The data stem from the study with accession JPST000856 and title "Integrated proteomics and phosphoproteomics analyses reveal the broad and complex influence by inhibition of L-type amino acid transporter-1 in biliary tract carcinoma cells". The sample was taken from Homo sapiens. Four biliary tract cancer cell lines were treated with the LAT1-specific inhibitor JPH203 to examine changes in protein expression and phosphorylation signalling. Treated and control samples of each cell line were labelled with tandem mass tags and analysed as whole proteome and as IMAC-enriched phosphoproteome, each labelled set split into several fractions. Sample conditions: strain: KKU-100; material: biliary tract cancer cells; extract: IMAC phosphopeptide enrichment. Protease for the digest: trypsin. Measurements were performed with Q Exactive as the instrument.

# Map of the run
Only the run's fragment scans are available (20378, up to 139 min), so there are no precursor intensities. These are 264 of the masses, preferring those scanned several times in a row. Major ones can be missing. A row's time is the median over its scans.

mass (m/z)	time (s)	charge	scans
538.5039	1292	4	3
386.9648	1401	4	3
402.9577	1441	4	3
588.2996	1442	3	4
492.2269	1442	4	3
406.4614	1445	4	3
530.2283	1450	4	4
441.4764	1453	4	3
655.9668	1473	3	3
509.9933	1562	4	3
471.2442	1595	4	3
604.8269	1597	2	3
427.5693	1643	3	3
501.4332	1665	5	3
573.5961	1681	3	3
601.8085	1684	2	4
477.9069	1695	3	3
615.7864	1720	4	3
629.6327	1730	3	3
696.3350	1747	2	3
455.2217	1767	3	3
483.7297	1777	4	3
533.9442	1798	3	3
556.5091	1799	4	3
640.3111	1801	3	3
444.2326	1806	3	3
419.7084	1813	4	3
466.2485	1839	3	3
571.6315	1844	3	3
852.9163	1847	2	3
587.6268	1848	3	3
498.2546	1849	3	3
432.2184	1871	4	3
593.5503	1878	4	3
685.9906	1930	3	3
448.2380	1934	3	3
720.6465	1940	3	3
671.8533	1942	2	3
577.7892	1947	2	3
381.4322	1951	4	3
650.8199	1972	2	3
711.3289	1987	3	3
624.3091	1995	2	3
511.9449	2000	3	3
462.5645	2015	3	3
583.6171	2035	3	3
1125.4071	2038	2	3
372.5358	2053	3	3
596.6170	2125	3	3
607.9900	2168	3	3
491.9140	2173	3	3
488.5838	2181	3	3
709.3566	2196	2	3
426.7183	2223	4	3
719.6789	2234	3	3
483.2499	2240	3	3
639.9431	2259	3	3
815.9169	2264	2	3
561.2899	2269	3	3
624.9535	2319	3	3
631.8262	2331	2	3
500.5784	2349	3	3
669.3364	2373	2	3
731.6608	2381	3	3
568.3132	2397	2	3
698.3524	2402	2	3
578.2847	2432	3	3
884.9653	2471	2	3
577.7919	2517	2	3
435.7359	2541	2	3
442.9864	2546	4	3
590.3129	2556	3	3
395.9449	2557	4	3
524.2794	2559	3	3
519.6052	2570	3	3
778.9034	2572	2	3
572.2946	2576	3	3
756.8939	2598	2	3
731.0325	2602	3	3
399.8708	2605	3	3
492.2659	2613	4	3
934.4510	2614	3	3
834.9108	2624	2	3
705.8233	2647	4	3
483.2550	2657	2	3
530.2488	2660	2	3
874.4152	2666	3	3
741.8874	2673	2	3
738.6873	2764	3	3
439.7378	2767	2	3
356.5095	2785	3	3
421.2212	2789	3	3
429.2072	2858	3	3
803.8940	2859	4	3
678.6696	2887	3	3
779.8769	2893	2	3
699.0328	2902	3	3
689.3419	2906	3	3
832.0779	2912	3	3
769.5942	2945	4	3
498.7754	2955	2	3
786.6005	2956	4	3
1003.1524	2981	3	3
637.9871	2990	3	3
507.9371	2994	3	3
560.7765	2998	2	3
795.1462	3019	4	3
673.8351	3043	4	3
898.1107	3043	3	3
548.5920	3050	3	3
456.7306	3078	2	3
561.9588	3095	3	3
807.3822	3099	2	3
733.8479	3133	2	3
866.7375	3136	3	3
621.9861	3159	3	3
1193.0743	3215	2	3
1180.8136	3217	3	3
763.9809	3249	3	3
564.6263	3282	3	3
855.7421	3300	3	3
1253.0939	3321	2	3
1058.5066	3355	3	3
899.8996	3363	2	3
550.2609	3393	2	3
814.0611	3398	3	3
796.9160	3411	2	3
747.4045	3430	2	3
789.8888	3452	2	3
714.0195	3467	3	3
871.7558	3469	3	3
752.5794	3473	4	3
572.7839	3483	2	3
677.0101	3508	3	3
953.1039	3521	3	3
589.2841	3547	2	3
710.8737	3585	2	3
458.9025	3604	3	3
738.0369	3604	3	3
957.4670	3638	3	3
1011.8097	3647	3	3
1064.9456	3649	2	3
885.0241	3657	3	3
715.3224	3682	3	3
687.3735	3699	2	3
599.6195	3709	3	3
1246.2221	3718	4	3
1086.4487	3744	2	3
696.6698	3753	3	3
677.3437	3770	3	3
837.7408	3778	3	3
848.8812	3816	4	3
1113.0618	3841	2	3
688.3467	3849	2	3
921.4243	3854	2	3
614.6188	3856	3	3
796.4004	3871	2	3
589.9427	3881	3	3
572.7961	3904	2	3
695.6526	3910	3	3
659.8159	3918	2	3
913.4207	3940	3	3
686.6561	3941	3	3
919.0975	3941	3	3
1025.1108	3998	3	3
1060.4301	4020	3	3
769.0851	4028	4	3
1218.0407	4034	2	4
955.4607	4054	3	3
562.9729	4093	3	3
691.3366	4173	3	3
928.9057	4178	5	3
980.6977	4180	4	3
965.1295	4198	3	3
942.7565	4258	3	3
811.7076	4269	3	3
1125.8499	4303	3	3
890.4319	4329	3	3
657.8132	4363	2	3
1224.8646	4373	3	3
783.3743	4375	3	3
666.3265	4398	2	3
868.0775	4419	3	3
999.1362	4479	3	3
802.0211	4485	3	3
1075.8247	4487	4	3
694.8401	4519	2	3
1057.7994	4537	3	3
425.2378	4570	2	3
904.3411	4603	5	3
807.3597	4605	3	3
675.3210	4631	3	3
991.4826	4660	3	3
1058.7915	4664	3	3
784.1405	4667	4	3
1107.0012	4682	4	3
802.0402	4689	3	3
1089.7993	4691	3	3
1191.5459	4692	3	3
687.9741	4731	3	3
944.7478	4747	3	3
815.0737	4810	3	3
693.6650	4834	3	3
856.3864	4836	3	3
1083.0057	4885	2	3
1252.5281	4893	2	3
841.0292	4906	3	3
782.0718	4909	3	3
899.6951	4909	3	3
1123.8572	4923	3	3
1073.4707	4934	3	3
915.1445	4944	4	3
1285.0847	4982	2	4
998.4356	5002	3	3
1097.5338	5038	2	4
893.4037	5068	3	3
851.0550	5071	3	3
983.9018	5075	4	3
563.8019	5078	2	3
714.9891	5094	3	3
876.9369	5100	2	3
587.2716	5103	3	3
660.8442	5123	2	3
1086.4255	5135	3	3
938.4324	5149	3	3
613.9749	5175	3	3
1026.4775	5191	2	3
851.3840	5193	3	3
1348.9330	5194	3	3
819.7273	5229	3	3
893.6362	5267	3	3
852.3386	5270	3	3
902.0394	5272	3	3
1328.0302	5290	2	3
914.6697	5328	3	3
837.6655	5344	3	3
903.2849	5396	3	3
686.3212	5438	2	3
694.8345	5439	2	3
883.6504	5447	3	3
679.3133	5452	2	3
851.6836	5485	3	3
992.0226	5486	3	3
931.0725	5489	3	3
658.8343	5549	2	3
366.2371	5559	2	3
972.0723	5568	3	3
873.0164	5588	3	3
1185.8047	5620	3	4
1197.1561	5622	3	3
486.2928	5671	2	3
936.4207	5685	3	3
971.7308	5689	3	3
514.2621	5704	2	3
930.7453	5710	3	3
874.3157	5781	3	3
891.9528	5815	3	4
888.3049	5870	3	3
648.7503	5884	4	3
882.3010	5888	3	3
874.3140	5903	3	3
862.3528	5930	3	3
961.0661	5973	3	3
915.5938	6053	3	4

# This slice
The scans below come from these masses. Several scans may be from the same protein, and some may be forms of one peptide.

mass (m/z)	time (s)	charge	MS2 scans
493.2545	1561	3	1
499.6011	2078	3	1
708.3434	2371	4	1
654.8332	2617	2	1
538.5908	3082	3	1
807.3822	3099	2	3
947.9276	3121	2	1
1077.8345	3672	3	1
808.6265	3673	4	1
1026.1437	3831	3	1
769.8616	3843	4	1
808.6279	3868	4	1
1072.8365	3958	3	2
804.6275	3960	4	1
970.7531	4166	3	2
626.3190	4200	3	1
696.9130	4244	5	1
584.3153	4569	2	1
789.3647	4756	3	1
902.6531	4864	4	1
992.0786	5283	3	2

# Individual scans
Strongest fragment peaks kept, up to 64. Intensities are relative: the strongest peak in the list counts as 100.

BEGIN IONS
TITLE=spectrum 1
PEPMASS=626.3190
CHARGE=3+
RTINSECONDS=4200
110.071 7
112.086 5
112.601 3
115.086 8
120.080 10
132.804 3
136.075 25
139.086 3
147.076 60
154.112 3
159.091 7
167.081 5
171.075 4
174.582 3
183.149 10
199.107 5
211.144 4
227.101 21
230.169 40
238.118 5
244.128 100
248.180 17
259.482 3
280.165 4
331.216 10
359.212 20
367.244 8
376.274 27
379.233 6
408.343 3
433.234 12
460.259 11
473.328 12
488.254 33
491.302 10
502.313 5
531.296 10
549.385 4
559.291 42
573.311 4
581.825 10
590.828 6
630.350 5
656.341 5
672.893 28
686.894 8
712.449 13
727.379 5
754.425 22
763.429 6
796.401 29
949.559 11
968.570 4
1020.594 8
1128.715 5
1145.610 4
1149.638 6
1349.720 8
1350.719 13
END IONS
Top hit: [+229.1629]-EEAPAS[+79.9663]PLRPLYPQ 0.99
Protein: Forkhead box protein K1 (FOXK1, P85037)
Identified fragments: 244.128 [y_2], 147.076 [y_1], 559.291 [b_3], 230.169 [intact tag], 488.254 [b_2], 796.401 [b_6-H3PO4], 136.075 [imm(Y)], 227.101 [y_2-NH3], 359.212 [b_1], 460.259 [a_2], 331.216 [a_1], 531.296 [a_3], 183.149 [PL-CO internal], 581.825 [b_9-H3PO4 2+], 367.244 [PLR internal], 686.894 [b_11-H3PO4 2+], 727.379 [b_5], 630.350 [b_10-H3PO4 2+], 656.341 [b_4], 112.086 [imm(R-NH3)], 211.144 [PL internal]

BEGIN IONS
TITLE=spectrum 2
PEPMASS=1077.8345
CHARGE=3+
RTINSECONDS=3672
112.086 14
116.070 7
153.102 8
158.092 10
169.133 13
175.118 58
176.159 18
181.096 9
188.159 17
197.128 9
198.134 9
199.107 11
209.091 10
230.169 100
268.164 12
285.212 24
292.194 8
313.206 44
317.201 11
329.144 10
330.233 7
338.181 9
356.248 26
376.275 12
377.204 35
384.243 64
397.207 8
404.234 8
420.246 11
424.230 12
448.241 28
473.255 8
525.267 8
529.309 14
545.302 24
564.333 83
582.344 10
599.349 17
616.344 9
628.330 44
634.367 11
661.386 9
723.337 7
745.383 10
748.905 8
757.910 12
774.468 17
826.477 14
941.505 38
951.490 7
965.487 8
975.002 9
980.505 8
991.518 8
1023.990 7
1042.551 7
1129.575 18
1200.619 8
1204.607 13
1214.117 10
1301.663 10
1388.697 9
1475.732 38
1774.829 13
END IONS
Top hit: [+229.1629]-M[+15.9949]APT[+79.9663]PIPTRS[+79.9663]PSDSSTASTPVAEQIER 0.85; else [+229.1629]-M[+15.9949]APT[+79.9663]PIPT[+79.9663]RSPSDSSTASTPVAEQIER 0.10
These differ only in where the modification sits.
Protein: Drebrin (DBN1, Q16643)
Identified fragments, taking the likeliest candidate: 230.169 [intact tag], 384.243 [b_2-CH4SO], 175.118 [y_1], 628.330 [b_4-H3PO4], 1475.732 [y_14], 941.505 [y_8], 377.204 [b_1], 448.241 [b_2], 1129.575 [y_10], 112.086 [imm(R-NH3)], 1204.607 [y_23-H3PO4 2+], 1774.829 [y_17], 268.164 [PVA internal], 420.246 [a_2], 745.383 [y_6], 158.092 [y_1-NH3], 329.144 [AEQ internal], 1301.663 [y_12], 1388.697 [y_13], 1200.619 [y_11], 525.267 [PVAEQ internal], 397.207 [PVAE internal], 1042.551 [y_9]

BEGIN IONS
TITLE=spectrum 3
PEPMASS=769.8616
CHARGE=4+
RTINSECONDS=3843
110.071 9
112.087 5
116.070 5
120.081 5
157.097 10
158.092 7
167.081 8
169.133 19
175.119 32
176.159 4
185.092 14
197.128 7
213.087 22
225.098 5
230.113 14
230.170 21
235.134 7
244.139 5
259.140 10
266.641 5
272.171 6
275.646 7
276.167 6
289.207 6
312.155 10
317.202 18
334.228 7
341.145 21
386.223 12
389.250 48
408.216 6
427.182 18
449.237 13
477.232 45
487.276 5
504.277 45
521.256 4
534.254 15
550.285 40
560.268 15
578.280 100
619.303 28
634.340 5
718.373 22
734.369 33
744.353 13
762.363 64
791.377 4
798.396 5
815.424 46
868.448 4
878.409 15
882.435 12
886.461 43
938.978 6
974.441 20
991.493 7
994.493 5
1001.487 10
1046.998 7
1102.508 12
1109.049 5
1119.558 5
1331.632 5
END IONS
Top hit: [+229.1629]-SC[+57.0215]TPSPDQIS[+79.9663]HRASLEDAPVDDLTR 0.55; else [+229.1629]-SC[+57.0215]TPSPDQISHRAS[+79.9663]LEDAPVDDLTR 0.40
These differ only in where the modification sits.
Protein: Zinc finger CCCH-type antiviral protein 1 (ZC3HAV1, Q7Z2W4)
Identified fragments, taking the likeliest candidate: 578.280 [b_3], 762.363 [b_5], 389.250 [y_3], 815.424 [y_7], 477.232 [b_2], 504.277 [y_4], 886.461 [y_8], 550.285 [a_3], 734.369 [a_5], 175.119 [y_1], 619.303 [y_5], 213.087 [PD internal], 718.373 [y_6], 341.145 [PDQ internal], 230.170 [intact tag], 974.441 [b_7], 169.133 [PV-CO internal], 317.202 [b_1], 427.182 [PVDD internal], 560.268 [b_3-H2O], 185.092 [PS internal], 744.353 [b_5-H2O], 449.237 [a_2], 882.435 [y_16-H3PO4 2+], 1102.508 [b_8], 259.140 [y_2-NH3], 312.155 [PVD internal], 157.097 [PS-CO internal], 1001.487 [y_9], 110.071 [imm(H)], 167.081 [PS-H2O internal], 158.092 [y_1-NH3], 197.128 [PV internal], 1046.998 [b_17-H3PO4 2+], 408.216 [y_7 2+], 276.167 [y_2], 938.978 [y_17-H3PO4 2+], 289.207 [a_1], 798.396 [y_7-NH3], 1331.632 [y_24-H3PO4 2+], 1109.049 [y_20-H3PO4 2+], 112.087 [imm(R-NH3)], 868.448 [y_8-H2O]

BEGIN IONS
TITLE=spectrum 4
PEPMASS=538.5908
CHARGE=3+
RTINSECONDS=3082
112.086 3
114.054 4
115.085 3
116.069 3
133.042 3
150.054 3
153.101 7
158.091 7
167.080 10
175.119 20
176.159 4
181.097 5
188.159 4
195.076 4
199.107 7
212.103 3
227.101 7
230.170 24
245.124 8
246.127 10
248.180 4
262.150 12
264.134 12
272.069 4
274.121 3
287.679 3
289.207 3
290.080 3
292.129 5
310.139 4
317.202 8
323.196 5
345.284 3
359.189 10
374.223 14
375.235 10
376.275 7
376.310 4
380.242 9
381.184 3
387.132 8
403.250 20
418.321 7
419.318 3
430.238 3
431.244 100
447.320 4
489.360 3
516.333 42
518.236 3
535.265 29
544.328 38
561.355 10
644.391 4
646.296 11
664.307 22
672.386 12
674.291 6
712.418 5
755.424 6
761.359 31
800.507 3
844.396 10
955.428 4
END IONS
Top hit: [+229.1629]-SGGLQT[+79.9663]PEC[+57.0215]LSR 0.99
Protein: Forkhead box protein K1 (FOXK1, P85037)
Identified fragments: 431.244 [b_3], 516.333 [a_4], 544.328 [b_4], 761.359 [y_6], 535.265 [y_4], 230.170 [intact tag], 664.307 [y_5], 403.250 [a_3], 175.119 [y_1], 374.223 [b_2], 262.150 [y_2], 672.386 [b_5], 646.296 [y_5-H2O], 375.235 [y_3], 844.396 [y_7-H3PO4], 246.127 [C[+57.0215]L-CO internal], 245.124 [y_2-NH3], 317.202 [b_1], 387.132 [PEC[+57.0215] internal], 158.091 [y_1-NH3], 227.101 [PE internal], 199.107 [PE-CO internal], 755.424 [b_6-H3PO4], 644.391 [a_5], 272.069 [EC[+57.0215]-H2O internal], 274.121 [C[+57.0215]L internal], 290.080 [EC[+57.0215] internal], 518.236 [y_4-NH3], 112.086 [imm(R-NH3)], 289.207 [a_1], 133.042 [imm(C(cam))], 381.184 [y_6 2+]

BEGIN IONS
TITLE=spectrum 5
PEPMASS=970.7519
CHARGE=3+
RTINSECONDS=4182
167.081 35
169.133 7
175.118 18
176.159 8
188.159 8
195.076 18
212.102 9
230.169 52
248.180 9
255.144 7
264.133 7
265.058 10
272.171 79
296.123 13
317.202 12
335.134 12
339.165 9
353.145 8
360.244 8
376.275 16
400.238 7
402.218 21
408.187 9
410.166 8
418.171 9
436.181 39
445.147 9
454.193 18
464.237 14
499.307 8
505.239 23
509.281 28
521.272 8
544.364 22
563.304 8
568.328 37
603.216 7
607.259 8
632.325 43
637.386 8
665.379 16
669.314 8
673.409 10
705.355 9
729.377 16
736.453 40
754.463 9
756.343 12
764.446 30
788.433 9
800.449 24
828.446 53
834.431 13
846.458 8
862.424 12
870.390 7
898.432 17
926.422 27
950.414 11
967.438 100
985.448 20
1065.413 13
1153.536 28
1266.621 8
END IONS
Top hit: [+229.1629]-SM[+15.9949]VS[+79.9663]PVPS[+79.9663]PTGTISVPNSC[+57.0215]PAS[+79.9663]PR 0.70; else [+229.1629]-SM[+15.9949]VS[+79.9663]PVPSPTGT[+79.9663]ISVPNSC[+57.0215]PAS[+79.9663]PR 0.15; else [+229.1629]-SM[+15.9949]VS[+79.9663]PVPSPT[+79.9663]GTISVPNSC[+57.0215]PAS[+79.9663]PR 0.10
These differ only in where the modification sits.
Protein: Forkhead box protein K1 (FOXK1, P85037)
Identified fragments, taking the likeliest candidate: 967.438 [y_9-H3PO4], 272.171 [y_2], 828.446 [b_6-H3PO4], 230.169 [intact tag], 632.325 [b_4-H3PO4], 1153.536 [y_11-H3PO4], 509.281 [y_5-H3PO4], 926.422 [b_6], 175.118 [y_1], 898.432 [a_6], 729.377 [b_5-H3PO4], 464.237 [b_2], 1065.413 [y_9], 862.424 [b_6-CH4SO], 756.343 [y_7-H3PO4], 317.202 [b_1], 265.058 [S[+79.9663]P internal], 212.102 [PN internal], 1266.621 [y_12-H3PO4], 499.307 [b_3-CH4SO], 669.314 [y_6-H3PO4], 563.304 [b_3], 607.259 [y_5], 255.144 [y_2-NH3], 870.390 [y_8-H3PO4], 400.238 [b_2-CH4SO]

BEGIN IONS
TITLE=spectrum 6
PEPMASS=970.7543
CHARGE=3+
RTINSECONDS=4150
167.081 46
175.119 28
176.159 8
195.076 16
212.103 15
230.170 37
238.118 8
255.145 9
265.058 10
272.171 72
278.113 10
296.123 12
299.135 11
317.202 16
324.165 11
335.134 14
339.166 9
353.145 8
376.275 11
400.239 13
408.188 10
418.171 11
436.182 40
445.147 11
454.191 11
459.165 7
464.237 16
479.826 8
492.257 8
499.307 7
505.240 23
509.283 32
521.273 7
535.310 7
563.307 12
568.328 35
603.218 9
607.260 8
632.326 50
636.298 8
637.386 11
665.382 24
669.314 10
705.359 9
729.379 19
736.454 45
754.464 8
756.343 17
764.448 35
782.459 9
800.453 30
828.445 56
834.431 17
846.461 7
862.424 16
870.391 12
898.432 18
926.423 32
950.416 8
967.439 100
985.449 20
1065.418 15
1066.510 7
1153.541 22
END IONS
Top hit: [+229.1629]-SM[+15.9949]VS[+79.9663]PVPS[+79.9663]PTGTISVPNSC[+57.0215]PAS[+79.9663]PR 0.70; else [+229.1629]-SM[+15.9949]VS[+79.9663]PVPSPTGT[+79.9663]ISVPNSC[+57.0215]PAS[+79.9663]PR 0.10; else [+229.1629]-SM[+15.9949]VS[+79.9663]PVPSPT[+79.9663]GTISVPNSC[+57.0215]PAS[+79.9663]PR 0.10
These differ only in where the modification sits.
Protein: Forkhead box protein K1 (FOXK1, P85037)
Identified fragments, taking the likeliest candidate: 967.439 [y_9-H3PO4], 272.171 [y_2], 828.445 [b_6-H3PO4], 632.326 [b_4-H3PO4], 230.170 [intact tag], 509.283 [y_5-H3PO4], 926.423 [b_6], 175.119 [y_1], 1153.541 [y_11-H3PO4], 729.379 [b_5-H3PO4], 898.432 [a_6], 756.343 [y_7-H3PO4], 317.202 [b_1], 862.424 [b_6-CH4SO], 464.237 [b_2], 212.103 [PN internal], 1065.418 [y_9], 400.239 [b_2-CH4SO], 870.391 [y_8-H3PO4], 563.307 [b_3], 299.135 [PNS internal], 265.058 [S[+79.9663]P internal], 669.314 [y_6-H3PO4], 255.145 [y_2-NH3], 607.260 [y_5], 1066.510 [y_10-H3PO4], 535.310 [a_3], 459.165 [PNSC[+57.0215] internal], 499.307 [b_3-CH4SO]

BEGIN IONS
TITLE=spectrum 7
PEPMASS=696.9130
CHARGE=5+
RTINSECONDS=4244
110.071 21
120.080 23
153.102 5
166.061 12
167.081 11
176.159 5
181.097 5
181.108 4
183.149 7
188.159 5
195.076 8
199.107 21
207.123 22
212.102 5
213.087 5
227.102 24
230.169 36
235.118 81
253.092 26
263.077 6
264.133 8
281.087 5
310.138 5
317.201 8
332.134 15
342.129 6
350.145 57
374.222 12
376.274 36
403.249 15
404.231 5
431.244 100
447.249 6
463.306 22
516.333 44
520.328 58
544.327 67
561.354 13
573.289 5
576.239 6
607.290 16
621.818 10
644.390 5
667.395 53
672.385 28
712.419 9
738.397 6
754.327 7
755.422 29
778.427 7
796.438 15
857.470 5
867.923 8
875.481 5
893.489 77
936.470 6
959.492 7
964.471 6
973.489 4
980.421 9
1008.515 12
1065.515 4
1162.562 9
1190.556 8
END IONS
Compared with scan 4, the neutral mass is about 1866.78 Da heavier. Recurring here: scan 4's b_1, b_2, b_3, b_4 and b_5.
Top hit: [+229.1629]-SGGLQT[+79.9663]PEC[+57.0215]LS[+79.9663]REGS[+79.9663]PIPHDPEFGSK[+229.1629] 0.98
Protein: Forkhead box protein K1 (FOXK1, P85037)
Identified fragments: 431.244 [b_3], 235.118 [PH internal], 893.489 [y_6], 544.327 [b_4], 520.328 [y_3], 350.145 [PHD internal], 667.395 [y_4], 516.333 [a_4], 230.169 [intact tag], 376.274 [y_1], 755.422 [b_6-H3PO4], 672.385 [b_5], 253.092 [HD internal], 227.102 [PE internal], 120.080 [imm(F)], 463.306 [y_2], 207.123 [PH-CO internal], 199.107 [PE-CO internal], 110.071 [imm(H)], 796.438 [y_5], 403.249 [a_3], 1008.515 [y_7], 374.222 [b_2], 621.818 [y_9 2+], 317.201 [b_1], 778.427 [y_5-H2O], 263.077 [LS[+79.9663]-H2O internal], 342.129 [DPE internal], 576.239 [PHDPE internal], 447.249 [y_6 2+], 644.390 [a_5], 281.087 [LS[+79.9663] internal], 875.481 [y_6-H2O], 213.087 [DP internal], 573.289 [y_8 2+]

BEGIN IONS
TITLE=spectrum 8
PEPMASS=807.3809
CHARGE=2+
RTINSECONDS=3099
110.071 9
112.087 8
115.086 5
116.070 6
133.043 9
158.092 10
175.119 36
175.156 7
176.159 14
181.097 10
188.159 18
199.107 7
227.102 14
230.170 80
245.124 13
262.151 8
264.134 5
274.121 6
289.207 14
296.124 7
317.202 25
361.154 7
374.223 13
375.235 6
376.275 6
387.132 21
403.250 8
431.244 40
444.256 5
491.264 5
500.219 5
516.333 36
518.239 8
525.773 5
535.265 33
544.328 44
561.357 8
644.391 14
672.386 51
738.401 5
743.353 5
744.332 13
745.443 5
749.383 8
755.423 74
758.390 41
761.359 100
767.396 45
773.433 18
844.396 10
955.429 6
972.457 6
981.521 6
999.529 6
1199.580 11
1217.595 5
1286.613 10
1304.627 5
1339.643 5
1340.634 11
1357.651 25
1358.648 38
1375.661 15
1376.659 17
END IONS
Same neutral mass as scan 4, in a different charge state and at about the same time. The peaks in common include that scan's b_3, b_4, b_5, y_1, y_2, y_3, y_4 and y_6.
Top hit: [+229.1629]-SGGLQT[+79.9663]PEC[+57.0215]LSR 0.99
Protein: Forkhead box protein K1 (FOXK1, P85037)
Identified fragments: 761.359 [y_6], 230.170 [intact tag], 755.423 [b_6-H3PO4], 672.386 [b_5], 544.328 [b_4], 758.390 [precursor-H3PO4 2+], 431.244 [b_3], 516.333 [a_4], 175.119 [y_1], 535.265 [y_4], 317.202 [b_1], 387.132 [PEC[+57.0215] internal], 289.207 [a_1], 644.391 [a_5], 227.102 [PE internal], 245.124 [y_2-NH3], 374.223 [b_2], 744.332 [y_6-NH3], 1199.580 [y_11-H3PO4], 158.092 [y_1-NH3], 844.396 [y_7-H3PO4], 133.043 [imm(C(cam))], 262.151 [y_2], 403.250 [a_3], 518.239 [y_4-NH3], 112.087 [imm(R-NH3)], 199.107 [PE-CO internal], 361.154 [C[+57.0215]LS internal], 981.521 [b_8-H3PO4], 375.235 [y_3], 274.121 [C[+57.0215]L internal], 972.457 [y_8-H3PO4], 500.219 [PEC[+57.0215]L internal], 743.353 [y_6-H2O]

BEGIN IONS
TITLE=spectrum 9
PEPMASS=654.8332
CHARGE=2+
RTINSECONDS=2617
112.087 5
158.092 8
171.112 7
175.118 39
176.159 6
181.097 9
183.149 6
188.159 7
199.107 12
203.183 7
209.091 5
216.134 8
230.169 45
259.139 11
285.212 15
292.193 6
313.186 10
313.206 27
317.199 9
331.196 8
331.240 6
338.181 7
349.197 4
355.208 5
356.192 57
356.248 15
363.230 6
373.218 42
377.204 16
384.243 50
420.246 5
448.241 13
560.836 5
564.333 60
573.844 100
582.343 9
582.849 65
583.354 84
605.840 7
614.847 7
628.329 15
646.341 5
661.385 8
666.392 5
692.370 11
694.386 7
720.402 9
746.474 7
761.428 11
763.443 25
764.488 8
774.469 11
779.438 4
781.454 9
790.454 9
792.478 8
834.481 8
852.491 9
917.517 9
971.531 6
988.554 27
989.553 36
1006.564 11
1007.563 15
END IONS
Against scan 2, the neutral mass is about 1922.83 Da lighter. The peaks in common include that scan's b_1, b_2 and y_1.
Top hit: [+229.1629]-M[+15.9949]APT[+79.9663]PIPTR 0.99
Protein: Drebrin (DBN1, Q16643)
Identified fragments: 583.354 [y_5], 356.192 [y_3-NH3], 384.243 [b_2-CH4SO], 230.169 [intact tag], 373.218 [y_3], 175.118 [y_1], 763.443 [y_7-H3PO4], 377.204 [b_1], 628.329 [b_4-H3PO4], 448.241 [b_2], 259.139 [y_2-NH3], 834.481 [y_8-H3PO4], 158.092 [y_1-NH3], 605.840 [precursor-H3PO4 2+], 420.246 [a_2], 112.087 [imm(R-NH3)], 666.392 [y_6-H3PO4], 355.208 [y_3-H2O]

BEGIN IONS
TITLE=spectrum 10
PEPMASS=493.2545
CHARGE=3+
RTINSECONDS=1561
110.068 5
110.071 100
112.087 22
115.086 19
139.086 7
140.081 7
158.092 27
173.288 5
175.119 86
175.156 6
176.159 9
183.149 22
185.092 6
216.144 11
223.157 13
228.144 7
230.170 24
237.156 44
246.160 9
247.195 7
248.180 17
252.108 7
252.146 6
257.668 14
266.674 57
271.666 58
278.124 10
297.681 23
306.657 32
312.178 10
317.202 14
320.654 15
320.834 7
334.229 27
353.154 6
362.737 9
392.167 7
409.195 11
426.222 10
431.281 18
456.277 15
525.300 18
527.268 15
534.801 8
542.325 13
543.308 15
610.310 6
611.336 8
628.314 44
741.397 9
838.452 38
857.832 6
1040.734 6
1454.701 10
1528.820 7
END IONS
Top hit: [+229.1629]-SRS[+79.9663]PITTNHR 0.99
Protein: Transcription factor ETV6 (ETV6, P41212)
Identified fragments: 110.071 [imm(H)], 175.119 [y_1], 271.666 [b_3-H3PO4 2+], 237.156 [b_2 2+], 628.314 [y_5], 838.452 [y_7], 158.092 [y_1-NH3], 230.170 [intact tag], 112.087 [imm(R-NH3)], 320.654 [b_3 2+], 527.268 [y_4], 456.277 [b_2-NH3], 317.202 [b_1], 542.325 [b_3-H3PO4], 409.195 [y_3-NH3], 312.178 [y_2], 426.222 [y_3], 741.397 [y_6], 534.801 [b_8-H3PO4 2+], 252.108 [NH internal], 353.154 [TNH internal], 610.310 [y_5-H2O]

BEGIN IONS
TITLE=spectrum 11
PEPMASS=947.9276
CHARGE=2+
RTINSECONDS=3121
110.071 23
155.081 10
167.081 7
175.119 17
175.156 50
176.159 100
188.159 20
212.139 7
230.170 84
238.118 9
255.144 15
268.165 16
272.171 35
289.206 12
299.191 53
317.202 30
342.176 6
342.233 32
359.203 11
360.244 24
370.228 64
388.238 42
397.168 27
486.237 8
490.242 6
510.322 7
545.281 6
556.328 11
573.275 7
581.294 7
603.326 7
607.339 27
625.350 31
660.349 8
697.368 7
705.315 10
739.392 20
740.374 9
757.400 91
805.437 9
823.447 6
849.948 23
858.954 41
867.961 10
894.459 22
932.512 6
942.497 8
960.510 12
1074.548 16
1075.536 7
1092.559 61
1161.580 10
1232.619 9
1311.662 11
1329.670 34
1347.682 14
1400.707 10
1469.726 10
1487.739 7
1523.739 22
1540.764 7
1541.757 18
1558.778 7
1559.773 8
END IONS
Top hit: [+229.1629]-S[+79.9663]APAS[+79.9663]PTHPGLMSPR 0.90; else [+229.1629]-S[+79.9663]APASPT[+79.9663]HPGLMSPR 0.10
These differ only in where the modification sits.
Protein: Forkhead box protein K1 (FOXK1, P85037)
Identified fragments, taking the likeliest candidate: 757.400 [y_7], 230.170 [intact tag], 370.228 [b_2-H3PO4], 1092.559 [y_10], 272.171 [y_2], 1329.670 [y_13-H3PO4], 397.168 [b_1], 110.071 [imm(H)], 894.459 [y_8], 739.392 [y_7-H2O], 175.119 [y_1], 268.165 [PGL internal], 1074.548 [y_10-H2O], 255.144 [y_2-NH3], 359.203 [y_3], 1161.580 [y_11-H3PO4], 705.315 [b_5-H3PO4], 1400.707 [y_14-H3PO4], 740.374 [y_7-NH3], 1232.619 [y_12-H3PO4], 486.237 [PGLMS internal], 660.349 [y_6], 603.326 [y_5], 1075.536 [y_10-NH3], 581.294 [y_11-H3PO4 2+], 490.242 [y_4], 342.176 [y_3-NH3]

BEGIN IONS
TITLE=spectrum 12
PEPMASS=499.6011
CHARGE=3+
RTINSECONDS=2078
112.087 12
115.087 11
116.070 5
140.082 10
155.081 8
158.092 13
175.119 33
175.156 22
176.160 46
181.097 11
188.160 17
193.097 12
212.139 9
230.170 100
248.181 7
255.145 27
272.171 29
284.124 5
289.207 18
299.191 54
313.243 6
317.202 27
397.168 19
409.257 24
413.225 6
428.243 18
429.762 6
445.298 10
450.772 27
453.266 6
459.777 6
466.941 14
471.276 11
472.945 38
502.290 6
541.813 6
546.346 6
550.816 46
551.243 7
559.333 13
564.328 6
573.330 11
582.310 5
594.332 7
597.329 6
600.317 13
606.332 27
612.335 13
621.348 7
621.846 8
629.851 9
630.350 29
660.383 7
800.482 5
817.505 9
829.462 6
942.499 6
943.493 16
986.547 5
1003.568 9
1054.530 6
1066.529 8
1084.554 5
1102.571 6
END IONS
Top hit: [+229.1629]-S[+79.9663]PGETSK[+229.1629]PR 0.90
Protein: NSFL1 cofactor p47 (NSFL1C, Q9UNZ2)
Identified fragments: 230.170 [intact tag], 550.816 [y_8 2+], 175.119 [y_1], 272.171 [y_2], 255.145 [y_2-NH3], 409.257 [y_5 2+], 397.168 [b_1], 466.941 [precursor-H3PO4 3+], 158.092 [y_1-NH3], 112.087 [imm(R-NH3)], 817.505 [y_5], 1003.568 [y_7], 551.243 [b_3], 502.290 [y_7 2+], 564.328 [b_7-H3PO4 2+], 453.266 [b_3-H3PO4], 546.346 [TSK[+229.1629] internal], 829.462 [PGETSK[+229.1629] internal], 541.813 [y_8-H2O 2+], 284.124 [PGE internal], 986.547 [y_7-NH3], 582.310 [b_4-H3PO4], 800.482 [y_5-NH3]

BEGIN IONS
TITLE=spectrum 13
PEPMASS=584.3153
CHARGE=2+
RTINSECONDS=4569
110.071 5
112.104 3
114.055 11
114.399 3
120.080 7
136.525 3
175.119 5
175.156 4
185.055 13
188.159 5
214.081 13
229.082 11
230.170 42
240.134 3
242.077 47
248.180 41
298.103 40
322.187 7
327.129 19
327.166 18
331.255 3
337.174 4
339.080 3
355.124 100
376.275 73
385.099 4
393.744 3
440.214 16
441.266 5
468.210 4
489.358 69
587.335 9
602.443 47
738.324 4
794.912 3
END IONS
Top hit: [+42.0106]-ADS[+79.9663]GLLLK[+229.1629] 0.99
Protein: Polynucleotide 5'-hydroxyl-kinase NOL9 (NOL9, Q5SY16)
Identified fragments: 355.124 [b_4-H3PO4], 376.275 [y_1], 489.358 [y_2], 602.443 [y_3], 230.170 [intact tag], 298.103 [b_3-H3PO4], 114.055 [b_1], 229.082 [b_2], 468.210 [b_5-H3PO4]

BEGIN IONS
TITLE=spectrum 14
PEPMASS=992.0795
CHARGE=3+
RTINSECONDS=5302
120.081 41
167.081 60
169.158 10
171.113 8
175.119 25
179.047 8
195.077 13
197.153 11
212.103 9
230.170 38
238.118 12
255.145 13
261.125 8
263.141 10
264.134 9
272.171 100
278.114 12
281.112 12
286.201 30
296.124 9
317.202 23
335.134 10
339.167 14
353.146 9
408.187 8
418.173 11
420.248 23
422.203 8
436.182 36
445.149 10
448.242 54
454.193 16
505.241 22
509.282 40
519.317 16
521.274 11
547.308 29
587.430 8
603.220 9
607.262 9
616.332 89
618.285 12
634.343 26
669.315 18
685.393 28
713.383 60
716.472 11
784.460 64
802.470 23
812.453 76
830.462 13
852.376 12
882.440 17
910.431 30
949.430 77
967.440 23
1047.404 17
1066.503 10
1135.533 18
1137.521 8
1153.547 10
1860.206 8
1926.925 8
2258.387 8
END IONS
Top hit: [+229.1629]-SMVS[+79.9663]PVPS[+79.9663]PTGT[+79.9663]ISVPNSC[+57.0215]PAS[+79.9663]PR 0.30; else [+229.1629]-SMVS[+79.9663]PVPS[+79.9663]PTGTIS[+79.9663]VPNSC[+57.0215]PAS[+79.9663]PR 0.20; else [+229.1629]-SMVS[+79.9663]PVPS[+79.9663]PT[+79.9663]GTISVPNSC[+57.0215]PAS[+79.9663]PR 0.15; else [+229.1629]-SMVSPVPS[+79.9663]PT[+79.9663]GT[+79.9663]ISVPNSC[+57.0215]PAS[+79.9663]PR 0.10
These differ only in where the modification sits.
Protein: Forkhead box protein K1 (FOXK1, P85037), if the peptide is right
Identified fragments, taking the likeliest candidate: 272.171 [y_2], 616.332 [b_4-H3PO4], 812.453 [b_6-H3PO4], 713.383 [b_5-H3PO4], 448.242 [b_2], 509.282 [y_5-H3PO4], 230.170 [intact tag], 910.431 [b_6], 547.308 [b_3], 175.119 [y_1], 967.440 [y_9-H3PO4], 317.202 [b_1], 420.248 [a_2], 669.315 [y_6-H3PO4], 1047.404 [y_9-H2O], 882.440 [a_6], 519.317 [a_3], 255.145 [y_2-NH3], 1153.547 [y_11-H3PO4], 1066.503 [y_10-H3PO4], 607.262 [y_5], 212.103 [PN internal]

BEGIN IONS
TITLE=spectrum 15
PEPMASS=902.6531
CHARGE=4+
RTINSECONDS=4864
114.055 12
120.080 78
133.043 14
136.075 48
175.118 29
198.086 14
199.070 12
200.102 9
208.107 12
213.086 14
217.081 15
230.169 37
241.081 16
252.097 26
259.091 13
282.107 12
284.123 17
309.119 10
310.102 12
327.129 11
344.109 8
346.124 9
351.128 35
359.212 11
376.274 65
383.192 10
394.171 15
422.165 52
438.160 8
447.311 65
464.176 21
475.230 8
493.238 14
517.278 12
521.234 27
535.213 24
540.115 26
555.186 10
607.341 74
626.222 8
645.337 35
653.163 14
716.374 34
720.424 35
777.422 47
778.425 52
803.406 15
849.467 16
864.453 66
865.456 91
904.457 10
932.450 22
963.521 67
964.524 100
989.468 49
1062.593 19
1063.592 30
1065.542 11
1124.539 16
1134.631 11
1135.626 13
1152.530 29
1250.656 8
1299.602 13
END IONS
Top hit: [+229.1629]-EGTQASEGYFSQS[+79.9663]QEEEFAQSEELC[+57.0215]AK[+229.1629] 0.55; else [+229.1629]-EGTQASEGYFS[+79.9663]QSQEEEFAQSEELC[+57.0215]AK[+229.1629] 0.35; else [+229.1629]-EGTQASEGYFSQSQEEEFAQS[+79.9663]EELC[+57.0215]AK[+229.1629] 0.05
These differ only in where the modification sits.
Protein: Drebrin (DBN1, Q16643)
Identified fragments, taking the likeliest candidate: 120.080 [imm(F)], 607.341 [y_3], 376.274 [y_1], 447.311 [y_2], 989.468 [b_8], 136.075 [imm(Y)], 230.169 [intact tag], 645.337 [b_4], 720.424 [y_4], 716.374 [b_5], 1152.530 [b_9], 932.450 [b_7], 1124.539 [a_9], 849.467 [y_5], 803.406 [b_6], 133.043 [imm(C(cam))], 1299.602 [b_10], 517.278 [b_3], 1065.542 [y_7], 359.212 [b_1], 904.457 [a_7], 346.124 [SEE internal]

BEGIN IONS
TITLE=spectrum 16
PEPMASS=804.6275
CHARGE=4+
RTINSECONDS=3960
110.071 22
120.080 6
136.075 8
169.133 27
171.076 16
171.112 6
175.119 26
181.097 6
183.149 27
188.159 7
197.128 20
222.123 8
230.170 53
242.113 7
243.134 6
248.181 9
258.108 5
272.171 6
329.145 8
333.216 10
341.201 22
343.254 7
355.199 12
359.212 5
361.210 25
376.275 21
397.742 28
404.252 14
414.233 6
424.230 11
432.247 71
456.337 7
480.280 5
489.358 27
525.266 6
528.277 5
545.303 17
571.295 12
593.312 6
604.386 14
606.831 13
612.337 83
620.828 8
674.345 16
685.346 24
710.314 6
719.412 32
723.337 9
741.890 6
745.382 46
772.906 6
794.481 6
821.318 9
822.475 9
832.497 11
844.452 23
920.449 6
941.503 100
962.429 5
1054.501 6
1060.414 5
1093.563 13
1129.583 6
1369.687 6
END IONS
Top hit: [+229.1629]-MAPT[+79.9663]PIPTRS[+79.9663]PSDSSTASTPVAEQIER 0.40; else [+229.1629]-MAPT[+79.9663]PIPTRSPSDS[+79.9663]STASTPVAEQIER 0.10; else [+229.1629]-MAPT[+79.9663]PIPTRSPS[+79.9663]DSSTASTPVAEQIER 0.10; else [+229.1629]-MAPT[+79.9663]PIPTRSPSDSS[+79.9663]TASTPVAEQIER 0.10
These differ only in where the modification sits.
Protein: Drebrin (DBN1, Q16643), if the peptide is right
Identified fragments, taking the likeliest candidate: 941.503 [y_8], 612.337 [b_4-H3PO4], 432.247 [b_2], 230.170 [intact tag], 745.382 [y_6], 169.133 [PV-CO internal], 175.119 [y_1], 361.210 [b_1], 844.452 [y_7], 197.128 [PV internal], 545.303 [y_4], 674.345 [y_5], 404.252 [a_2], 333.216 [a_1], 822.475 [b_6-H3PO4], 329.145 [AEQ internal], 525.266 [PVAEQ internal], 243.134 [IE internal], 171.112 [VA internal], 920.449 [b_6], 710.314 [b_4], 414.233 [b_2-H2O], 1129.583 [y_10], 258.108 [EQ internal], 528.277 [y_4-NH3]

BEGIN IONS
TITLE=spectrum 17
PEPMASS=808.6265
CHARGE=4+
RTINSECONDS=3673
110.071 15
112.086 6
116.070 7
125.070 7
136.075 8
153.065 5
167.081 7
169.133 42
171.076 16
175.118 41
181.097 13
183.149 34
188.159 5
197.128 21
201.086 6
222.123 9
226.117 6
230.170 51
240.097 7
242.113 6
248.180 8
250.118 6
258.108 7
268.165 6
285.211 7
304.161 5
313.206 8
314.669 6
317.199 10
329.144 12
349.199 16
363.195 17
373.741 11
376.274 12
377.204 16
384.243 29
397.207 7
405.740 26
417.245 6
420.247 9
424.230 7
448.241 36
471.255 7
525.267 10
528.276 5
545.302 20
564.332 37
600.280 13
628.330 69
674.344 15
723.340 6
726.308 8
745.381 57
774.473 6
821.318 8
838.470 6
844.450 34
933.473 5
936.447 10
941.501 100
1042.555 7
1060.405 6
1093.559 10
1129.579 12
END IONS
Top hit: [+229.1629]-M[+15.9949]APT[+79.9663]PIPTRS[+79.9663]PSDSSTASTPVAEQIER 0.40; else [+229.1629]-M[+15.9949]APT[+79.9663]PIPTRSPSDS[+79.9663]STASTPVAEQIER 0.10; else [+229.1629]-M[+15.9949]APT[+79.9663]PIPTRSPS[+79.9663]DSSTASTPVAEQIER 0.10; else [+229.1629]-M[+15.9949]APT[+79.9663]PIPTRSPSDSS[+79.9663]TASTPVAEQIER 0.10
These differ only in where the modification sits.
Protein: Drebrin (DBN1, Q16643), if the peptide is right
Identified fragments, taking the likeliest candidate: 941.501 [y_8], 628.330 [b_4-H3PO4], 745.381 [y_6], 230.170 [intact tag], 169.133 [PV-CO internal], 175.118 [y_1], 448.241 [b_2], 844.450 [y_7], 384.243 [b_2-CH4SO], 197.128 [PV internal], 377.204 [b_1], 674.344 [y_5], 329.144 [AEQ internal], 1129.579 [y_10], 525.267 [PVAEQ internal], 936.447 [b_6], 420.247 [a_2], 726.308 [b_4], 240.097 [EQ-H2O internal], 258.108 [EQ internal], 471.255 [y_8 2+], 1042.555 [y_9], 397.207 [PVAE internal], 268.165 [PVA internal], 201.086 [AE internal], 838.470 [b_6-H3PO4], 417.245 [y_3], 112.086 [imm(R-NH3)], 304.161 [y_2], 528.276 [y_4-NH3]

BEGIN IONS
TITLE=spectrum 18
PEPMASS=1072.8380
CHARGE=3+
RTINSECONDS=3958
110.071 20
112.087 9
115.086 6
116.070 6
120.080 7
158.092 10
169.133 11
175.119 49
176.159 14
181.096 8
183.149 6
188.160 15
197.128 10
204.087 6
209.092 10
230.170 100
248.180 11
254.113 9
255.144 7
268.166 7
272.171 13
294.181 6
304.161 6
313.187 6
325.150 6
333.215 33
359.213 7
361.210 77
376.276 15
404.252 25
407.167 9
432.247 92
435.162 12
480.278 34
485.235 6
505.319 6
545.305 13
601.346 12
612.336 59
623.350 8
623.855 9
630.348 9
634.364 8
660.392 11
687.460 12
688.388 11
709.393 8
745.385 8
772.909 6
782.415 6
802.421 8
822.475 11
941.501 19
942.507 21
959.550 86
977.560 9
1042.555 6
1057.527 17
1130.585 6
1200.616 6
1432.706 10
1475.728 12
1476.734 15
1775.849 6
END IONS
Top hit: [+229.1629]-MAPT[+79.9663]PIPTRS[+79.9663]PSDSSTASTPVAEQIER isolated at M+1 0.45; else [+229.1629]-MAPTPIPTRS[+79.9663]PS[+79.9663]DSSTASTPVAEQIER isolated at M+1 0.10; else [+229.1629]-MAPT[+79.9663]PIPTRSPS[+79.9663]DSSTASTPVAEQIER isolated at M+1 0.10; else [+229.1629]-MAPTPIPT[+79.9663]RS[+79.9663]PSDSSTASTPVAEQIER isolated at M+1 0.10
These differ only in where the modification sits.
Protein: Drebrin (DBN1, Q16643), if the peptide is right
Identified fragments, taking the likeliest candidate: 230.170 [intact tag], 432.247 [b_2], 361.210 [b_1], 612.336 [b_4-H3PO4], 175.119 [y_1], 333.215 [a_1], 404.252 [a_2], 942.507 [y_8 isotope], 941.501 [y_8], 1476.734 [y_14 isotope], 545.305 [y_4], 1475.728 [y_14], 822.475 [b_6-H3PO4], 158.092 [y_1-NH3], 112.087 [imm(R-NH3)], 709.393 [b_5-H3PO4], 745.385 [y_6], 268.166 [PVA internal], 1042.555 [y_9], 1200.616 [y_11], 304.161 [y_2]

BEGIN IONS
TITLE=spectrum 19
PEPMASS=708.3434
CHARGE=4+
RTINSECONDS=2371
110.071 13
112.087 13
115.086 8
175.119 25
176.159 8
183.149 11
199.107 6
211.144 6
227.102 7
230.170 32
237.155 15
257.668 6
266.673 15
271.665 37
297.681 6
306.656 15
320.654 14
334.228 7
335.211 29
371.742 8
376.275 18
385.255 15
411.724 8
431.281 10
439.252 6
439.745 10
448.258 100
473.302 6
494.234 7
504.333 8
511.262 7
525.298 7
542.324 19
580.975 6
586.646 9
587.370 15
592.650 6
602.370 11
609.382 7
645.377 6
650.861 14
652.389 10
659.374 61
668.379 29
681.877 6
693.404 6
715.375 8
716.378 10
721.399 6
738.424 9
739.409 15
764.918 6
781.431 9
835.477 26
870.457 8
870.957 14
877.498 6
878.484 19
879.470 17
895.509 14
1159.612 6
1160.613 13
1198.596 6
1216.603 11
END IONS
Relative to scan 10, the neutral mass is about 1352.60 Da heavier. The peaks in common include scan 10's b_2 2+, b_3 2+ and y_1.
Top hit: [+229.1629]-SRS[+79.9663]PITTNHRPS[+79.9663]PDPEQRPLR 0.65; else [+229.1629]-SRS[+79.9663]PITT[+79.9663]NHRPSPDPEQRPLR 0.10; else [+229.1629]-SRS[+79.9663]PIT[+79.9663]TNHRPSPDPEQRPLR 0.10
These differ only in where the modification sits.
Protein: Transcription factor ETV6 (ETV6, P41212)
Identified fragments, taking the likeliest candidate: 448.258 [y_7 2+], 271.665 [b_3-H3PO4 2+], 230.170 [intact tag], 335.211 [y_5 2+], 175.119 [y_1], 878.484 [y_7-NH3], 542.324 [b_3-H3PO4], 385.255 [y_3], 237.155 [b_2 2+], 320.654 [b_3 2+], 895.509 [y_7], 110.071 [imm(H)], 112.087 [imm(R-NH3)], 439.745 [y_7-NH3 2+], 652.389 [y_5-NH3], 781.431 [y_6-NH3], 511.262 [PEQR internal], 439.252 [y_7-H2O 2+], 473.302 [b_2], 721.399 [PEQRPL internal], 877.498 [y_7-H2O]

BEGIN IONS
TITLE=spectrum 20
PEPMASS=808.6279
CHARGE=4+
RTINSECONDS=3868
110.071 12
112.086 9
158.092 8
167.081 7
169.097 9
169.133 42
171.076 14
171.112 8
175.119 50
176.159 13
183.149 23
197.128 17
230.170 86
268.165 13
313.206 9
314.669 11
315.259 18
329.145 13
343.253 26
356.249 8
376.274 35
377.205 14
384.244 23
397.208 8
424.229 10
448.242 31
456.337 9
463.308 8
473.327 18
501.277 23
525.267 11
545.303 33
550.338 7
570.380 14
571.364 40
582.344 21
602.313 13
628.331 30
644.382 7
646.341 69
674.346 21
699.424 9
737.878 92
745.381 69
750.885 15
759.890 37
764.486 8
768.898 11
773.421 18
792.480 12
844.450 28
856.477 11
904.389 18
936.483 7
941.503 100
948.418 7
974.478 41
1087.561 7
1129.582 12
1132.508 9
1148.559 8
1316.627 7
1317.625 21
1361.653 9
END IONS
Top hit: [+229.1629]-M[+15.9949]APTPIPTRS[+79.9663]PSDS[+79.9663]STASTPVAEQIER 0.10; else [+229.1629]-M[+15.9949]APTPIPTRS[+79.9663]PS[+79.9663]DSSTASTPVAEQIER 0.10; else [+229.1629]-M[+15.9949]APTPIPTRS[+79.9663]PSDSS[+79.9663]TASTPVAEQIER 0.10; else [+229.1629]-M[+15.9949]APTPIPT[+79.9663]RS[+79.9663]PSDSSTASTPVAEQIER 0.10
These differ only in where the modification sits.
Protein: Drebrin (DBN1, Q16643), if the peptide is right
Identified fragments, taking the likeliest candidate: 941.503 [y_8], 230.170 [intact tag], 745.381 [y_6], 646.341 [b_4], 175.119 [y_1], 169.133 [PV-CO internal], 448.242 [b_2], 628.331 [b_4-H2O], 844.450 [y_7], 384.244 [b_2-CH4SO], 674.346 [y_5], 582.344 [b_4-CH4SO], 197.128 [PV internal], 377.205 [b_1], 268.165 [PVA internal], 329.145 [AEQ internal], 1129.582 [y_10], 792.480 [b_6-CH4SO], 856.477 [b_6], 525.267 [PVAEQ internal], 112.086 [imm(R-NH3)], 169.097 [AP internal], 171.112 [VA internal], 397.208 [PVAE internal], 158.092 [y_1-NH3]

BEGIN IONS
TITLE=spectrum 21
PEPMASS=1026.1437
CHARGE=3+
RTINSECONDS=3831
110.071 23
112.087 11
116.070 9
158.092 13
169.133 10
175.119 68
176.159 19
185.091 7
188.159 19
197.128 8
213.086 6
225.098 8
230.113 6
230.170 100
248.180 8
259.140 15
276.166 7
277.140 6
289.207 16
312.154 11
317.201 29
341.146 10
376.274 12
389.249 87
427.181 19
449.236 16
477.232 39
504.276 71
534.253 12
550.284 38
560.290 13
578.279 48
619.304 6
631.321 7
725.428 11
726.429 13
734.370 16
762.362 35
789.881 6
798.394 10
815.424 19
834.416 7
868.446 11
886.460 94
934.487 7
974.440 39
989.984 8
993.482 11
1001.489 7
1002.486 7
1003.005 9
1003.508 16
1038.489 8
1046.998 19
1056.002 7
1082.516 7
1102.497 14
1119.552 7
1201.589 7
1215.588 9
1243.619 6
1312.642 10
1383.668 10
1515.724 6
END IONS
Top hit: [+229.1629]-SC[+57.0215]TPSPDQISHRAS[+79.9663]LEDAPVDDLTR 0.95; else [+229.1629]-SC[+57.0215]TPSPDQIS[+79.9663]HRASLEDAPVDDLTR 0.05
These differ only in where the modification sits.
Protein: Zinc finger CCCH-type antiviral protein 1 (ZC3HAV1, Q7Z2W4)
Identified fragments, taking the likeliest candidate: 230.170 [intact tag], 886.460 [y_8], 389.249 [y_3], 504.276 [y_4], 175.119 [y_1], 578.279 [b_3], 477.232 [b_2], 974.440 [b_7], 550.284 [a_3], 762.362 [b_5], 317.201 [b_1], 110.071 [imm(H)], 427.181 [PVDD internal], 1046.998 [b_17-H3PO4 2+], 815.424 [y_7], 449.236 [a_2], 734.370 [a_5], 1003.508 [y_18-H3PO4 2+ isotope], 289.207 [a_1], 259.140 [y_2-NH3], 1102.497 [b_8], 158.092 [y_1-NH3], 112.087 [imm(R-NH3)], 312.154 [PVD internal], 868.446 [y_8-H2O], 993.482 [precursor-H3PO4 3+], 341.146 [PDQ internal], 1383.668 [y_13-H3PO4], 169.133 [PV-CO internal], 1312.642 [y_12-H3PO4], 798.394 [b_12 2+], 1003.005 [y_18-H3PO4 2+], 1215.588 [b_9], 225.098 [SH internal], 197.128 [PV internal], 1082.516 [b_18-H3PO4 2+], 1002.486 [y_9 isotope], 276.166 [y_2], 1001.489 [y_9], 185.091 [PS internal], 1243.619 [y_11], 789.881 [b_12-NH3 2+], 619.304 [y_5], 213.086 [PD internal]

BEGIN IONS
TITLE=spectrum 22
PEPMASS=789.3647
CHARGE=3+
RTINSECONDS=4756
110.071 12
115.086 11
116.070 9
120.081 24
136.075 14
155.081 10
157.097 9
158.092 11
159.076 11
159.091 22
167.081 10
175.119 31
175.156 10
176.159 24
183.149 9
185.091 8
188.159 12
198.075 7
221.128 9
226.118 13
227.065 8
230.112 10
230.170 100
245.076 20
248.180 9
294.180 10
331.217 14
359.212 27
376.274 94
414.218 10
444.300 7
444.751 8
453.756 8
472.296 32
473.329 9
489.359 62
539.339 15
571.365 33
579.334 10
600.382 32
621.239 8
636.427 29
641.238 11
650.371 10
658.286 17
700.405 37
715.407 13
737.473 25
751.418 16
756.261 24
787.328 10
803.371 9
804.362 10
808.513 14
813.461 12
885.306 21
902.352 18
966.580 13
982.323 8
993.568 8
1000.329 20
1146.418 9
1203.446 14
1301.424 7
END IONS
Top hit: [+229.1629]-S[+79.9663]DEDEDEDGVSAATFLK[+229.1629] 0.99
Protein: Eukaryotic translation initiation factor 3 subunit C-like protein (EIF3CL, B5ME19) (or a close relative)
Identified fragments: 230.170 [intact tag], 376.274 [y_1], 489.359 [y_2], 636.427 [y_3], 737.473 [y_4], 756.261 [b_4], 120.081 [imm(F)], 885.306 [b_5], 1000.329 [b_6], 902.352 [b_6-H3PO4], 658.286 [b_4-H3PO4], 808.513 [y_5], 1203.446 [b_9-H3PO4], 966.580 [y_7], 641.238 [b_3], 230.112 [SAA internal], 787.328 [b_5-H3PO4], 414.218 [b_2-H3PO4], 1146.418 [b_8-H3PO4], 982.323 [b_6-H2O], 1301.424 [b_9]

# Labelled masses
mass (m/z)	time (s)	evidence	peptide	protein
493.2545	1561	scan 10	[+229.1629]-SRS[+79.9663]PITTNHR	ETV6
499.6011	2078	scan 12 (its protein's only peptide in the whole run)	[+229.1629]-S[+79.9663]PGETSK[+229.1629]PR	NSFL1C (rests on one peptide)
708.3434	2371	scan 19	[+229.1629]-SRS[+79.9663]PITTNHRPS[+79.9663]PDPEQRPLR (site uncertain)	ETV6
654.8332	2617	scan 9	[+229.1629]-M[+15.9949]APT[+79.9663]PIPTR	DBN1
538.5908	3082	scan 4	[+229.1629]-SGGLQT[+79.9663]PEC[+57.0215]LSR	FOXK1
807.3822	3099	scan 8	[+229.1629]-SGGLQT[+79.9663]PEC[+57.0215]LSR	FOXK1
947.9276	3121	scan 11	[+229.1629]-S[+79.9663]APAS[+79.9663]PTHPGLMSPR (site uncertain)	FOXK1
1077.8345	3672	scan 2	[+229.1629]-M[+15.9949]APT[+79.9663]PIPTRS[+79.9663]PSDSSTASTPVAEQIER (site uncertain)	DBN1
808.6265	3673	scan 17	[+229.1629]-M[+15.9949]APT[+79.9663]PIPTRS[+79.9663]PSDSSTASTPVAEQIER (only a guess)	DBN1, if the peptide is right
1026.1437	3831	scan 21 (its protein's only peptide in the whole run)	[+229.1629]-SC[+57.0215]TPSPDQISHRAS[+79.9663]LEDAPVDDLTR (site uncertain)	ZC3HAV1 (rests on one peptide)
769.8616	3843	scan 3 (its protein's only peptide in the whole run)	[+229.1629]-SC[+57.0215]TPSPDQIS[+79.9663]HRASLEDAPVDDLTR (site uncertain)	ZC3HAV1 (rests on one peptide)
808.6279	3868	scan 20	[+229.1629]-M[+15.9949]APTPIPTRS[+79.9663]PSDS[+79.9663]STASTPVAEQIER (only a guess)	DBN1, if the peptide is right
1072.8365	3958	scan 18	[+229.1629]-MAPT[+79.9663]PIPTRS[+79.9663]PSDSSTASTPVAEQIER isolated at M+1 (only a guess)	DBN1, if the peptide is right
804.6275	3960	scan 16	[+229.1629]-MAPT[+79.9663]PIPTRS[+79.9663]PSDSSTASTPVAEQIER (only a guess)	DBN1, if the peptide is right
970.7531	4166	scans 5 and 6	[+229.1629]-SM[+15.9949]VS[+79.9663]PVPS[+79.9663]PTGTISVPNSC[+57.0215]PAS[+79.9663]PR (site uncertain)	FOXK1
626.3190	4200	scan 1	[+229.1629]-EEAPAS[+79.9663]PLRPLYPQ	FOXK1
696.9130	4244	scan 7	[+229.1629]-SGGLQT[+79.9663]PEC[+57.0215]LS[+79.9663]REGS[+79.9663]PIPHDPEFGSK[+229.1629]	FOXK1
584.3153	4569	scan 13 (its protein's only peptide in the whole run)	[+42.0106]-ADS[+79.9663]GLLLK[+229.1629]	NOL9 (rests on one peptide)
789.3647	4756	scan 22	[+229.1629]-S[+79.9663]DEDEDEDGVSAATFLK[+229.1629]	EIF3CL (or a close relative)
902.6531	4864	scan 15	[+229.1629]-EGTQASEGYFSQS[+79.9663]QEEEFAQSEELC[+57.0215]AK[+229.1629] (site uncertain)	DBN1
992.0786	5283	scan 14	[+229.1629]-SMVS[+79.9663]PVPS[+79.9663]PTGT[+79.9663]ISVPNSC[+57.0215]PAS[+79.9663]PR (only a guess)	FOXK1, if the peptide is right

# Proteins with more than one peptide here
- Scans 1, 4, 5, 6, 7, 8 and 11: 5 peptides of Forkhead box protein K1 (FOXK1, P85037). These scans cover residues 208-221, 236-259 and 416-456 of its 733 residues. Scan 14 may belong here too.
- Scans 2, 9 and 15: 3 peptides of Drebrin (DBN1, Q16643). These scans cover residues 328-354 and 589-615 of its 649 residues. Scans 16, 17, 18 and 20 may belong here too.
- Scans 10 and 19: 2 peptides of Transcription factor ETV6 (ETV6, P41212). These scans cover residues 182-202 of its 452 residues.